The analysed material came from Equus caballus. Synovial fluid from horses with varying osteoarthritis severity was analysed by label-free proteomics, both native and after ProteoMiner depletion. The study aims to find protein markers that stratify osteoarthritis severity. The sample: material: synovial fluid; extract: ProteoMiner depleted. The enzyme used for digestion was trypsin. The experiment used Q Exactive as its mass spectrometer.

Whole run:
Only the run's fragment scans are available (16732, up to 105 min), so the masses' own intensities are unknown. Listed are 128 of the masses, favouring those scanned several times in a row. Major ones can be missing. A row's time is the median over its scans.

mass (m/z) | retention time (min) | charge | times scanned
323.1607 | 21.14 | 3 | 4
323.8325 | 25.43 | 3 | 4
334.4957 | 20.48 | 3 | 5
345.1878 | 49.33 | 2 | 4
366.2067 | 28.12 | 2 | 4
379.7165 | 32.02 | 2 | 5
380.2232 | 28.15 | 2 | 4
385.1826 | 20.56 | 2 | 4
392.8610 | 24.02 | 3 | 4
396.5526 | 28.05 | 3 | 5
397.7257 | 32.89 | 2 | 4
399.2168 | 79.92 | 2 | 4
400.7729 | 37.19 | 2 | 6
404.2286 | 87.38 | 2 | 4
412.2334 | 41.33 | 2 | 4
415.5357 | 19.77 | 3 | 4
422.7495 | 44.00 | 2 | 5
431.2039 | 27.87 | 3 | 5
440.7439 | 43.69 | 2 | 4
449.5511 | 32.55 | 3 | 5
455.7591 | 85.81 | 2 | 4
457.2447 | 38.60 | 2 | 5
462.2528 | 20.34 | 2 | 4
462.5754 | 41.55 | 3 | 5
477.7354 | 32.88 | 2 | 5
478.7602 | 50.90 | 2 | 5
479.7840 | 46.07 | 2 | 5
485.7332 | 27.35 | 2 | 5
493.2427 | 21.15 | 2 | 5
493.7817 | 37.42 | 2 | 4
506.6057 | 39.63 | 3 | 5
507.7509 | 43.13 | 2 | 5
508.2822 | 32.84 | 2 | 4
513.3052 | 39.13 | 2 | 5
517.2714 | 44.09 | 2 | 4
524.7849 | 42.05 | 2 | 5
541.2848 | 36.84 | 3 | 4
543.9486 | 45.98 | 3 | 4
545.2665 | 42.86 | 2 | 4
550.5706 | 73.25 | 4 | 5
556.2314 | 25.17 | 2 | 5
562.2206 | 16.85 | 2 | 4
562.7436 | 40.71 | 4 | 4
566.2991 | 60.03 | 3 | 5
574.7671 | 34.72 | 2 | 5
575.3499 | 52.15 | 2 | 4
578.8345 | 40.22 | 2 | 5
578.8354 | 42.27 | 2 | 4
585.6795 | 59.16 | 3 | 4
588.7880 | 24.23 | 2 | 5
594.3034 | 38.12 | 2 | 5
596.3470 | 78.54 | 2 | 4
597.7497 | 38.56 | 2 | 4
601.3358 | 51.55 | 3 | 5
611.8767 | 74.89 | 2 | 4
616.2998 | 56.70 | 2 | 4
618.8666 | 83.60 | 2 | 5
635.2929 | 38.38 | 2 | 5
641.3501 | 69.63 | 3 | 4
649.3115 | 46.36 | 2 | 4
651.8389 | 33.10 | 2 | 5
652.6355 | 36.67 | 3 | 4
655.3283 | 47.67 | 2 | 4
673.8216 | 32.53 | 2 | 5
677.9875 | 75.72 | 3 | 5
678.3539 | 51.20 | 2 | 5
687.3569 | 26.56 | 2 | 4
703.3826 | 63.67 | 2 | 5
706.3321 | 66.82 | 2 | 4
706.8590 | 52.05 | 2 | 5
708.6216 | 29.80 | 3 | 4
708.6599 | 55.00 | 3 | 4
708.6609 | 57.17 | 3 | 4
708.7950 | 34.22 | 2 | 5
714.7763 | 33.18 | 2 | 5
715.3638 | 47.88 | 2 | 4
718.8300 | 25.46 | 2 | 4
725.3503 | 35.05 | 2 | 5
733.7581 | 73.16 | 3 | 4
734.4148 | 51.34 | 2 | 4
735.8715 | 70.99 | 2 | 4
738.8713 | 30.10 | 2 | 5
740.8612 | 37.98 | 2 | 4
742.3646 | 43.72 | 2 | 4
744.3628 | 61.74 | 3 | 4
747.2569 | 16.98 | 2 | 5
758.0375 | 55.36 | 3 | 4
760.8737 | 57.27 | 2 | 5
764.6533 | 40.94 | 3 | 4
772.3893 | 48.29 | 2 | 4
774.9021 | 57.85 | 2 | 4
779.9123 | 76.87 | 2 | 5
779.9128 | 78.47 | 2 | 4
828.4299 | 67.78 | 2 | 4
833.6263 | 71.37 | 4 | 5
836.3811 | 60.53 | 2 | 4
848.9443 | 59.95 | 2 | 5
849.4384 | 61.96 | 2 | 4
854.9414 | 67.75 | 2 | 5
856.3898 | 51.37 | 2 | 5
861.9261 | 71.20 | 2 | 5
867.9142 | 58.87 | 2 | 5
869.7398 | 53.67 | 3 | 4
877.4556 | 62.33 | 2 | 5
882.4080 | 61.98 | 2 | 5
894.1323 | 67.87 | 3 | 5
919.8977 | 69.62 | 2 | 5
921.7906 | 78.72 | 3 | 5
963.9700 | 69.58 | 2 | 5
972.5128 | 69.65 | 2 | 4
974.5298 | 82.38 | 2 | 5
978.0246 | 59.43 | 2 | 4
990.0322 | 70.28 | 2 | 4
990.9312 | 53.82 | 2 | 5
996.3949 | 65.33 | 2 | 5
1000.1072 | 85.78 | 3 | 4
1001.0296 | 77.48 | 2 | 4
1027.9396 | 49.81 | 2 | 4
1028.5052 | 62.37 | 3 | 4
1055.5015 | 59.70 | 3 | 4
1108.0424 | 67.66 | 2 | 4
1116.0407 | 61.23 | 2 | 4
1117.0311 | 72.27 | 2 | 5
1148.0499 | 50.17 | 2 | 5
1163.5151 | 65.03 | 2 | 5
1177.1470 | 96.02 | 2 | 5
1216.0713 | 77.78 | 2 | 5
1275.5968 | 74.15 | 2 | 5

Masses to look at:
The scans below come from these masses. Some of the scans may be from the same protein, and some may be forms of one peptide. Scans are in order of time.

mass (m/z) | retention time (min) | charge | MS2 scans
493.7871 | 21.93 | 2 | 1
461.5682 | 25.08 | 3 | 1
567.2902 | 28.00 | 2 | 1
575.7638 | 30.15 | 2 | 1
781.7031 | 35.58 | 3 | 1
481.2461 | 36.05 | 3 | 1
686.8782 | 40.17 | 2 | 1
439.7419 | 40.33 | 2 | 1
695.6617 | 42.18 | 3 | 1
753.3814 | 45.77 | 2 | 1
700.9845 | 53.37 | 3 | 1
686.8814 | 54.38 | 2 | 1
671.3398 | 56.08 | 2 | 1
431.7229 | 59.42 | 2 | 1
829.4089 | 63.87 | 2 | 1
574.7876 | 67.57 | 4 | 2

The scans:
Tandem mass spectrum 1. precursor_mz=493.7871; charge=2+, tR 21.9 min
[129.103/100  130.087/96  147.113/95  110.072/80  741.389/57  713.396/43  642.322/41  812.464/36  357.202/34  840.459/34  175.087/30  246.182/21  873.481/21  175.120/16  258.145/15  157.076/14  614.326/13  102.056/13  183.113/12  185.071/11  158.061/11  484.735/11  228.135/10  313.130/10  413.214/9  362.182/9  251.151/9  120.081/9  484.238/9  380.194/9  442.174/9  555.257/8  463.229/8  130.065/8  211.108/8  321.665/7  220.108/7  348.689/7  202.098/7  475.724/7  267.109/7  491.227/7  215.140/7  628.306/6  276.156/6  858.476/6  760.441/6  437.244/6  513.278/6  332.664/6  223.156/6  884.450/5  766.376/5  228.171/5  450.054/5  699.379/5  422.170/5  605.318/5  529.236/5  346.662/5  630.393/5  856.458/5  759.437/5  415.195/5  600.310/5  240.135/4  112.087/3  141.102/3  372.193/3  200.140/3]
First choice: LNEREVVK
Match probability: 99%
Also possible: nothing close
Peak identities:
m/z 129.103: y1-H2O+
m/z 130.087: y1-NH3+
m/z 147.113: y1+
m/z 741.389: b6+
m/z 713.396: a6+
m/z 642.322: b5+
m/z 812.464: a7+
m/z 840.459: b7+
m/z 246.182: y2+
m/z 873.481: y7+
m/z 614.326: a5+
m/z 102.056: imm. E
m/z 228.135: b2+
m/z 211.108: b2-NH3+
m/z 321.665: b5++
m/z 437.244: y7++
m/z 513.278: b4+
m/z 228.171: y2-H2O+
m/z 529.236: NERE internal
m/z 630.393: y5+
m/z 856.458: y7-NH3+
m/z 759.437: y6+
m/z 415.195: ERE internal
m/z 112.087: imm. R-NH3
m/z 200.140: a2+

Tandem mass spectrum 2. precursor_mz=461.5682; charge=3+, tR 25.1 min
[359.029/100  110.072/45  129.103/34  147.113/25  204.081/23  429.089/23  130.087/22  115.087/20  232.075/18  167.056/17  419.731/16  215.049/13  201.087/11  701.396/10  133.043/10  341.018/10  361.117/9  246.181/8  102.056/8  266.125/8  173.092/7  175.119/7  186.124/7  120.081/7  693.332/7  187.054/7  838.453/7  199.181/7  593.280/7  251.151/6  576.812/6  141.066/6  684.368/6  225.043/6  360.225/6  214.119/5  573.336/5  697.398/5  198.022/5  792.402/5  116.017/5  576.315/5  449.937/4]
First choice: AC[Carbamidomethyl]AELHQNVNVK
Match probability: 99%
Also possible: nothing close
Peak identities:
m/z 110.072: imm. H
m/z 129.103: y1-H2O+
m/z 147.113: y1+
m/z 204.081: a2+
m/z 130.087: y1-NH3+
m/z 232.075: b2+
m/z 419.731: y7++
m/z 701.396: y6+
m/z 133.043: imm. C(cam)
m/z 361.117: C[Carbamidomethyl]AE internal
m/z 246.181: y2+
m/z 102.056: imm. E
m/z 838.453: y7+
m/z 576.812: y10++ iso1
m/z 684.368: y6-NH3+
m/z 360.225: y3+
m/z 573.336: y5+
m/z 576.315: y10++

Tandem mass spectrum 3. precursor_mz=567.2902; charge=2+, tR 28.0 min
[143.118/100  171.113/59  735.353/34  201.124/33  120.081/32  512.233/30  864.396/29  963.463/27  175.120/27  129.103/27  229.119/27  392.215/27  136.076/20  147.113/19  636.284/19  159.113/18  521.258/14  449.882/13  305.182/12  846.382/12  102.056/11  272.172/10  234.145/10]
First choice: AVVEVDESGTK
Match probability: 99%
Also possible: nothing close
Peak identities:
m/z 143.118: a2+
m/z 171.113: b2+
m/z 735.353: y7+
m/z 201.124: VE-CO internal
m/z 864.396: y8+
m/z 963.463: y9+
m/z 129.103: y1-H2O+
m/z 229.119: VE internal
m/z 392.215: y4+
m/z 147.113: y1+
m/z 636.284: y6+
m/z 521.258: y5+
m/z 305.182: y3+
m/z 846.382: y8-H2O+
m/z 102.056: imm. E

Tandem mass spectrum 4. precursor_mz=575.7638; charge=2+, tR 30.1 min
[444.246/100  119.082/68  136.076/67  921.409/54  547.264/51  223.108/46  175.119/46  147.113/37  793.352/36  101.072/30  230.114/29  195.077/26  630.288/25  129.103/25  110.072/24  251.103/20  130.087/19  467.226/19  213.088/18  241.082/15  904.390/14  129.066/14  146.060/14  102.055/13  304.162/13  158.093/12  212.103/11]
First choice: TQQYYYER
Match probability: 99%
Also possible: nothing close
Peak identities:
m/z 136.076: imm. Y
m/z 921.409: y6+
m/z 175.119: y1+
m/z 793.352: y5+
m/z 101.072: imm. Q
m/z 230.114: b2+
m/z 630.288: y4+
m/z 467.226: y3+
m/z 213.088: b2-NH3+
m/z 904.390: y6-NH3+
m/z 102.055: imm. E
m/z 304.162: y2+
m/z 158.093: y1-NH3+
m/z 212.103: b2-H2O+

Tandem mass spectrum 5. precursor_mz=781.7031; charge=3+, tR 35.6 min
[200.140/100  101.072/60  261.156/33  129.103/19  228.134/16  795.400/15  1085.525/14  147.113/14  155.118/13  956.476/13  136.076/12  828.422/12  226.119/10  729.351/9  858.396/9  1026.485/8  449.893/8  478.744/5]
First choice: [Carbamidomethyl]-AVSDRELQEM[Oxidation]STQGSNYINK
Match probability: 35%
Also possible: nothing close
Peak identities:
m/z 200.140: a2+
m/z 101.072: a1+
m/z 261.156: y2+
m/z 129.103: y1-H2O+
m/z 228.134: b2+
m/z 795.400: y7+
m/z 1085.525: b9+
m/z 147.113: y1+
m/z 956.476: b8+
m/z 136.076: imm. Y
m/z 828.422: b7+
m/z 478.744: b8++

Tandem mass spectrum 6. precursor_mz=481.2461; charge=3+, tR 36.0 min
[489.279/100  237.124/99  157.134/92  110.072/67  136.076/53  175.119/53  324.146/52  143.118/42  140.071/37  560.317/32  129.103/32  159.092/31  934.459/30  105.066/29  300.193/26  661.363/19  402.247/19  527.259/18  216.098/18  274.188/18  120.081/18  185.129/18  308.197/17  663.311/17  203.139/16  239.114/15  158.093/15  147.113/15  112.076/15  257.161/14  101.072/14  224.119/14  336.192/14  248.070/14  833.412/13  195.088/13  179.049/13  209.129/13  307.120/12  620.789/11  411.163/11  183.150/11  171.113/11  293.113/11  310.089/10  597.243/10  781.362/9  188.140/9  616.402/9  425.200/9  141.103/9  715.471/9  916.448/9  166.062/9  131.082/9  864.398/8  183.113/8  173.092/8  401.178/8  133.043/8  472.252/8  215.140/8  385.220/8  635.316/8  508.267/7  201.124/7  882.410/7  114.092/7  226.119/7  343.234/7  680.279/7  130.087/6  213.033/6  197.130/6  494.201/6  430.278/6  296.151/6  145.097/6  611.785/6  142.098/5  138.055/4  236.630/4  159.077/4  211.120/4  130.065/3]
First choice: ALWHTGDTASQVR
Match probability: 99%
Also possible: nothing close
Peak identities:
m/z 489.279: y4+
m/z 157.134: a2+
m/z 110.072: imm. H
m/z 175.119: y1+
m/z 324.146: WH internal
m/z 560.317: y5+
m/z 159.092: imm. W
m/z 934.459: y9+
m/z 661.363: y6+
m/z 402.247: y3+
m/z 527.259: y10-H2O++
m/z 216.098: SQ internal
m/z 274.188: y2+
m/z 185.129: b2+
m/z 239.114: HT internal
m/z 158.093: y1-NH3+
m/z 257.161: y2-NH3+
m/z 101.072: imm. Q
m/z 833.412: y8+
m/z 620.789: y11-NH3++
m/z 411.163: HTGD internal
m/z 781.362: b7+
m/z 916.448: y9-H2O+
m/z 131.082: TG-CO internal
m/z 864.398: b8-H2O+
m/z 173.092: TA internal
m/z 472.252: y4-NH3+
m/z 385.220: y3-NH3+
m/z 508.267: b4+
m/z 882.410: b8+
m/z 296.151: WH-CO internal
m/z 145.097: TA-CO internal
m/z 236.630: y4-NH3++
m/z 159.077: TG internal
m/z 211.120: HT-CO internal

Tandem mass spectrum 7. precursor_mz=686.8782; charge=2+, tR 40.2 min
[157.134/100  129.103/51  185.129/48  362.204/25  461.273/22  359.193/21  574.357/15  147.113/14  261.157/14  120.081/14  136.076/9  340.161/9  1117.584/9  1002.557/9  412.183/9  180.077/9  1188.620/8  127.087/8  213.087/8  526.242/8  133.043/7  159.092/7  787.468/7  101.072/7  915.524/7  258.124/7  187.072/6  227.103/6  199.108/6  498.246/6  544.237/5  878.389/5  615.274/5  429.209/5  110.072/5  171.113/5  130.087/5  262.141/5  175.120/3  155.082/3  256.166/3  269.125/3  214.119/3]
First choice: AIADSGANVIVTGGK
Match probability: 99%
Also possible: nothing close
Peak identities:
m/z 157.134: a2+
m/z 129.103: y1-H2O+
m/z 185.129: b2+
m/z 362.204: y4+
m/z 461.273: y5+
m/z 574.357: y6+
m/z 147.113: y1+
m/z 261.157: y3+
m/z 1117.584: y12+
m/z 1002.557: y11+
m/z 1188.620: y13+
m/z 787.468: y8+
m/z 915.524: y10+
m/z 187.072: AD internal
m/z 130.087: y1-NH3+
m/z 256.166: b3+
m/z 214.119: NV internal

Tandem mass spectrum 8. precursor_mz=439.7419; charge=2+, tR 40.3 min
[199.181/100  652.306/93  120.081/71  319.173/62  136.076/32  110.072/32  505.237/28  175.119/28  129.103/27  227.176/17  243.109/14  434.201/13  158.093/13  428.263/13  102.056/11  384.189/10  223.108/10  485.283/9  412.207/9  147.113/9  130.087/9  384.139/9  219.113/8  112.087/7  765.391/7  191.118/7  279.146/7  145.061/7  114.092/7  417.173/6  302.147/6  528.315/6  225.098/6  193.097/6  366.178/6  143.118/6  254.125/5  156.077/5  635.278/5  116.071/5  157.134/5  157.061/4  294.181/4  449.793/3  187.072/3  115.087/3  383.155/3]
First choice: LIFADGSR
Match probability: 99%
Also possible: nothing close
Peak identities:
m/z 199.181: a2+
m/z 652.306: y6+
m/z 120.081: imm. F
m/z 319.173: y3+
m/z 505.237: y5+
m/z 175.119: y1+
m/z 227.176: b2+
m/z 434.201: y4+
m/z 158.093: y1-NH3+
m/z 219.113: FA internal
m/z 112.087: imm. R-NH3
m/z 765.391: y7+
m/z 191.118: FA-CO internal
m/z 145.061: GS internal
m/z 417.173: y4-NH3+
m/z 302.147: y3-NH3+
m/z 635.278: y6-NH3+
m/z 187.072: AD internal

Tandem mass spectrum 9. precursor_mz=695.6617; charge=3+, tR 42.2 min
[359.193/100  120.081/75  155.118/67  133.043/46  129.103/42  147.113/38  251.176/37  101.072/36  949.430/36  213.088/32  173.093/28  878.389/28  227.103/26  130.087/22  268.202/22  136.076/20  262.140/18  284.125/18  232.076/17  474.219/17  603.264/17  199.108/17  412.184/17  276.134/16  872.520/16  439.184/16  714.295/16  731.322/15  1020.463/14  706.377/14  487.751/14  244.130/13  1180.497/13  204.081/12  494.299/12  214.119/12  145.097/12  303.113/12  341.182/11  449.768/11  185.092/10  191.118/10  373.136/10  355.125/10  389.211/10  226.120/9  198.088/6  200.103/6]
First choice: [Delta:H(2)C(2)]-LKPEPDAQC[Carbamidomethyl]AAFQEDPDK
Match probability: 85%
Also possible: nothing close
Peak identities:
m/z 359.193: y3+
m/z 120.081: imm. F
m/z 133.043: imm. C(cam)
m/z 129.103: y1-H2O+
m/z 147.113: y1+
m/z 251.176: b2-NH3+
m/z 101.072: imm. Q
m/z 949.430: y8+
m/z 213.088: PD internal
m/z 878.389: y7+
m/z 227.103: PE internal
m/z 130.087: y1-NH3+
m/z 268.202: b2+
m/z 262.140: y2+
m/z 284.125: PDA internal
m/z 232.076: C[Carbamidomethyl]A internal
m/z 474.219: y4+
m/z 603.264: y5+
m/z 199.108: PE-CO internal
m/z 412.184: PDAQ internal
m/z 276.134: FQ internal
m/z 439.184: PEPD internal
m/z 714.295: y6-NH3+
m/z 731.322: y6+
m/z 1020.463: y9+
m/z 706.377: b6+
m/z 244.130: y2-H2O+
m/z 1180.497: y10+
m/z 204.081: C[Carbamidomethyl]A-CO internal
m/z 494.299: b4+
m/z 303.113: C[Carbamidomethyl]AA internal
m/z 341.182: y3-H2O+
m/z 185.092: PD-CO internal
m/z 373.136: QED internal
m/z 355.125: QED-H2O internal
m/z 389.211: b7++
m/z 200.103: AQ internal

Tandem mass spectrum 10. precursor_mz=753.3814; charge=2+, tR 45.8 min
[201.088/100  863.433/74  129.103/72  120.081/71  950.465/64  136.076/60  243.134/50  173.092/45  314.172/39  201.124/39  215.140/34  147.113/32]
First choice: EAIELSPDNQYVK
Match probability: 90%
Also possible: nothing close
Peak identities:
m/z 201.088: b2+
m/z 863.433: y7+
m/z 129.103: y1-H2O+
m/z 950.465: y8+
m/z 136.076: imm. Y
m/z 243.134: IE internal
m/z 173.092: a2+
m/z 314.172: b3+
m/z 201.124: LS internal
m/z 215.140: IE-CO internal
m/z 147.113: y1+

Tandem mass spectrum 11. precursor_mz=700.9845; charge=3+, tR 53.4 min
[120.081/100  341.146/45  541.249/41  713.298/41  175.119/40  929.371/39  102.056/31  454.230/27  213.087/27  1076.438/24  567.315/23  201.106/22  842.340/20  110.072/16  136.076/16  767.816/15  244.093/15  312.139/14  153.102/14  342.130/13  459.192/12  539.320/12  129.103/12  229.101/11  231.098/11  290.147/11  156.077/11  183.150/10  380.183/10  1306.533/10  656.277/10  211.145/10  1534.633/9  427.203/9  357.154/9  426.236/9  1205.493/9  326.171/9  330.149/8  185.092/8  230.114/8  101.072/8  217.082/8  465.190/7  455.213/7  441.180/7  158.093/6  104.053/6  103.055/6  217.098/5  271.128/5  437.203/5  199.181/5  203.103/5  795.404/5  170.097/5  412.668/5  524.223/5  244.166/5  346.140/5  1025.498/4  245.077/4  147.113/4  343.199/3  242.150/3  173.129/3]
First choice: LPDQLPMTEFSEGDNHDR
Match probability: 99%
Also possible: nothing close
Peak identities:
m/z 120.081: imm. F
m/z 341.146: PDQ internal
m/z 541.249: y4+
m/z 713.298: y6+
m/z 175.119: y1+
m/z 929.371: y8+
m/z 102.056: imm. E
m/z 454.230: b4+
m/z 213.087: PD internal
m/z 1076.438: y9+
m/z 567.315: b5+
m/z 201.106: PM-CO internal
m/z 842.340: y7+
m/z 110.072: imm. H
m/z 767.816: y13++
m/z 244.093: DQ internal
m/z 312.139: PMT-H2O internal
m/z 459.192: PMTE internal
m/z 539.320: a5+
m/z 229.101: PM internal
m/z 231.098: TE internal
m/z 290.147: y2+
m/z 183.150: a2+
m/z 1306.533: y11+
m/z 656.277: y5+
m/z 211.145: b2+
m/z 1534.633: y13+
m/z 427.203: y3+
m/z 357.154: y6++
m/z 426.236: a4+
m/z 1205.493: y10+
m/z 326.171: b3+
m/z 330.149: PMT internal
m/z 185.092: PD-CO internal
m/z 101.072: imm. Q
m/z 217.082: SE internal
m/z 465.190: y8++
m/z 158.093: y1-NH3+
m/z 104.053: imm. M
m/z 271.128: y4++
m/z 437.203: b4-NH3+
m/z 203.103: TE-CO internal
m/z 795.404: b7+
m/z 412.668: y7-H2O++
m/z 524.223: y4-NH3+
m/z 1025.498: b9+
m/z 242.150: QL internal

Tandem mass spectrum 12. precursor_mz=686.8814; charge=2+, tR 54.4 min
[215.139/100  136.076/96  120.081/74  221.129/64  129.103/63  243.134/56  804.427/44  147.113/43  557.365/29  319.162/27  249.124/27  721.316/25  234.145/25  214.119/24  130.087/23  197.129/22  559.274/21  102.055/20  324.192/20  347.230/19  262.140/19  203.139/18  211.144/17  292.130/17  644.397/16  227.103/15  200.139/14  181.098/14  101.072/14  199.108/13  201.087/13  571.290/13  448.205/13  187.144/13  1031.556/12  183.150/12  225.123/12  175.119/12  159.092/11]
First choice: ELVNIC[Carbamidomethyl]SPIISK
Match probability: 99%
Also possible: nothing close
Peak identities:
m/z 215.139: a2+
m/z 129.103: y1-H2O+
m/z 243.134: b2+
m/z 804.427: y7+
m/z 147.113: y1+
m/z 557.365: y5+
m/z 234.145: y2+
m/z 130.087: y1-NH3+
m/z 102.055: a1+
m/z 324.192: b3-H2O+
m/z 347.230: y3+
m/z 644.397: y6+
m/z 1031.556: y9+
m/z 225.123: b2-H2O+

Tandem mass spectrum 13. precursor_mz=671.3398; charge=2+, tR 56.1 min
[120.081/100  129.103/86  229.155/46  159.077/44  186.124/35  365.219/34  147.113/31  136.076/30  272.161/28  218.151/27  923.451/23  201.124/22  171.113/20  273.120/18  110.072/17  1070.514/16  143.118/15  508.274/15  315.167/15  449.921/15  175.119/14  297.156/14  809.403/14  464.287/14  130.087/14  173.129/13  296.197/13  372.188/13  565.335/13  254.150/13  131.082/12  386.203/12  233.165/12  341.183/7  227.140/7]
First choice: TGLFNDETVFAK
Match probability: 99%
Also possible: nothing close
Peak identities:
m/z 120.081: imm. F
m/z 129.103: y1-H2O+
m/z 159.077: b2+
m/z 365.219: y3+
m/z 147.113: y1+
m/z 272.161: b3+
m/z 218.151: y2+
m/z 923.451: y8+
m/z 201.124: y2-NH3+
m/z 171.113: GL internal
m/z 1070.514: y9+
m/z 143.118: GL-CO internal
m/z 809.403: y7+
m/z 464.287: y4+
m/z 130.087: y1-NH3+
m/z 565.335: y5+
m/z 254.150: b3-H2O+
m/z 131.082: a2+

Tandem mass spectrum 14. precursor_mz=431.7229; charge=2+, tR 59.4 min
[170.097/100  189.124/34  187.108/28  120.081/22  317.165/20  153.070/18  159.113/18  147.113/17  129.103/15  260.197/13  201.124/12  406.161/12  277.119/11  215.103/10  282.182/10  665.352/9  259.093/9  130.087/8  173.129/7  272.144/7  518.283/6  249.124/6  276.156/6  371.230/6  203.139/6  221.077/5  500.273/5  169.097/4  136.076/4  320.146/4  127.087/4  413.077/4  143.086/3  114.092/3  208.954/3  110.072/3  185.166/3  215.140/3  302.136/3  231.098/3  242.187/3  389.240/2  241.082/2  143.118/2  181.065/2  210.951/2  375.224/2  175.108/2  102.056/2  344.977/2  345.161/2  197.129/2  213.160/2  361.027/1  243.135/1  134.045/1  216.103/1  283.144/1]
First choice: LC[Carbamidomethyl]AEEIK
Match probability: 95%
Also possible: nothing close
Peak identities:
m/z 317.165: a3+
m/z 147.113: y1+
m/z 129.103: y1-H2O+
m/z 260.197: y2+
m/z 130.087: y1-NH3+
m/z 518.283: y4+
m/z 371.230: y3-H2O+
m/z 500.273: y4-H2O+
m/z 242.187: y2-H2O+
m/z 389.240: y3+
m/z 102.056: imm. E
m/z 345.161: b3+

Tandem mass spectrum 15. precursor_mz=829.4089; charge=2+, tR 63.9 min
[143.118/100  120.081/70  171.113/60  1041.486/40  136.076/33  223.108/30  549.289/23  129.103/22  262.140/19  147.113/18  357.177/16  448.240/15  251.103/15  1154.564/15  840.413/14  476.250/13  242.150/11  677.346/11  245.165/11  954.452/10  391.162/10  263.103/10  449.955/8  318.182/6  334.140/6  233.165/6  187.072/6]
First choice: GIADFLSNYQTSVDK
Match probability: 99%
Also possible: nothing close
Peak identities:
m/z 143.118: a2+
m/z 120.081: imm. F
m/z 171.113: b2+
m/z 1041.486: y9+
m/z 136.076: imm. Y
m/z 549.289: y5+
m/z 129.103: y1-H2O+
m/z 262.140: y2+
m/z 147.113: y1+
m/z 357.177: b4+
m/z 448.240: y4+
m/z 1154.564: y10+
m/z 840.413: y7+
m/z 242.150: b3+
m/z 677.346: y6+
m/z 954.452: y8+
m/z 263.103: DF internal
m/z 334.140: ADF internal
m/z 187.072: AD internal

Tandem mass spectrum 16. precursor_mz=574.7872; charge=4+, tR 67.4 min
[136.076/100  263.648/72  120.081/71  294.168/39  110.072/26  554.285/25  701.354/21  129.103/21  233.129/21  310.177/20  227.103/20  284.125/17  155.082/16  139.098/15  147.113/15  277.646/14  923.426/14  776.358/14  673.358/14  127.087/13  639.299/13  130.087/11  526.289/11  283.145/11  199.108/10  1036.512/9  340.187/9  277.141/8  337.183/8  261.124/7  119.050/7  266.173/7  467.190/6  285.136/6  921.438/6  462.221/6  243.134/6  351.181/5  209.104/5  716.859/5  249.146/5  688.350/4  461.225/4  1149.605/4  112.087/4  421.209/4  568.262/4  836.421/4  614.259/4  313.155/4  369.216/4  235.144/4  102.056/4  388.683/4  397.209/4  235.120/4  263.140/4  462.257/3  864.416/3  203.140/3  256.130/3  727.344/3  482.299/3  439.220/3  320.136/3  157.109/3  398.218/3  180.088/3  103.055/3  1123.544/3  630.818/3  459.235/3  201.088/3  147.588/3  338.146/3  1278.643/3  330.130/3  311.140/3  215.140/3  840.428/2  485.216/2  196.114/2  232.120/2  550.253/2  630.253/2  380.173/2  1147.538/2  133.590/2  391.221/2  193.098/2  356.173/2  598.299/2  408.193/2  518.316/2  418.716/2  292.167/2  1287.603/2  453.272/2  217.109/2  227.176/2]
First choice: RHPYFYGPELLFHAEEYK
Match probability: 99%
Also possible: nothing close
Peak identities:
m/z 136.076: imm. Y
m/z 120.081: imm. F
m/z 294.168: b2+
m/z 110.072: imm. H
m/z 554.285: b4+
m/z 701.354: b5+
m/z 129.103: y1-H2O+
m/z 233.129: PY-CO internal
m/z 310.177: y2+
m/z 227.103: PE internal
m/z 284.125: GPE internal
m/z 155.082: GP internal
m/z 147.113: y1+
m/z 277.646: b4++
m/z 923.426: y7+
m/z 776.358: y6+
m/z 673.358: a5+
m/z 127.087: GP-CO internal
m/z 639.299: y5+
m/z 130.087: y1-NH3+
m/z 526.289: a4+
m/z 283.145: YF-CO internal
m/z 199.108: PE-CO internal
m/z 1036.512: y8+
m/z 340.187: PEL internal
m/z 277.141: b2-NH3+
m/z 261.124: PY internal
m/z 266.173: a2+
m/z 467.190: HAEE internal
m/z 285.136: FH internal
m/z 921.438: b7+
m/z 462.221: y7++
m/z 243.134: EL internal
m/z 351.181: b5++
m/z 209.104: HA internal
m/z 716.859: y12++
m/z 688.350: y11++
m/z 461.225: b7++
m/z 1149.605: y9+
m/z 112.087: imm. R-NH3
m/z 421.209: y3-H2O+
m/z 568.262: y4+
m/z 836.421: a6+
m/z 102.056: imm. E
m/z 388.683: y6++
m/z 397.209: GPEL internal
m/z 235.120: HP internal
m/z 864.416: b6+
m/z 439.220: y3+
m/z 320.136: HAE-H2O internal
m/z 398.218: LFH internal
m/z 630.818: b10++
m/z 459.235: y11+++
m/z 201.088: AE internal
m/z 147.588: b2++
m/z 338.146: HAE internal
m/z 1278.643: y10+
m/z 330.130: AEE internal
m/z 311.140: YF internal
m/z 215.140: EL-CO internal
m/z 485.216: FHAE internal
m/z 196.114: b3++
m/z 550.253: y4-H2O+
m/z 380.173: y6-NH3++
m/z 1147.538: b9+
m/z 391.221: b3+
m/z 356.173: FHA internal
m/z 408.193: PYF internal
m/z 292.167: y2-H2O+
m/z 453.272: PELL internal
m/z 227.176: LL internal

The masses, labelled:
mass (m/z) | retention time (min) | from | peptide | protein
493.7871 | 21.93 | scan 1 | LNEREVVK | SERPIND1
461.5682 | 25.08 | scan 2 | AC[Carbamidomethyl]AELHQNVNVK | VPS35
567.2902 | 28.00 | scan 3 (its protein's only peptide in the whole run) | AVVEVDESGTK | SERPINA5 (rests on one peptide)
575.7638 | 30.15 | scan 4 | TQQYYYER | PYGL
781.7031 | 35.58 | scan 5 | [Carbamidomethyl]-AVSDRELQEM[Oxidation]STQGSNYINK (only a guess) | CLU, if the peptide is right
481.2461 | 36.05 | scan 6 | ALWHTGDTASQVR | COMP
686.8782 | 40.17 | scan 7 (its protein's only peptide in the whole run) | AIADSGANVIVTGGK | CCT8 (rests on one peptide)
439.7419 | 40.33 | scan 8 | LIFADGSR | PGM1
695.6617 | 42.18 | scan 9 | [Delta:H(2)C(2)]-LKPEPDAQC[Carbamidomethyl]AAFQEDPDK | ALB
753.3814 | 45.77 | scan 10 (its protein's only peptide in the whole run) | EAIELSPDNQYVK | IFIT3 (rests on one peptide)
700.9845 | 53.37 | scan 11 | LPDQLPMTEFSEGDNHDR | CLU
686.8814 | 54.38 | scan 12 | ELVNIC[Carbamidomethyl]SPIISK | HSPA4
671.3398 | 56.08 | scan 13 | TGLFNDETVFAK | Xanthine dehydrogenase/oxidase (A0A3Q2H3V8)
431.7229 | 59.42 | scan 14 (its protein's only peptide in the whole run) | LC[Carbamidomethyl]AEEIK | RHOU (rests on one peptide)
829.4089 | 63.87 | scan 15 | GIADFLSNYQTSVDK | FGG
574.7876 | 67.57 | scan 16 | RHPYFYGPELLFHAEEYK | ALB

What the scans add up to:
- Scans 9 and 16: 2 peptides of Albumin (ALB, P35747). These scans cover residues 139-156 and 168-185 of its 607 residues.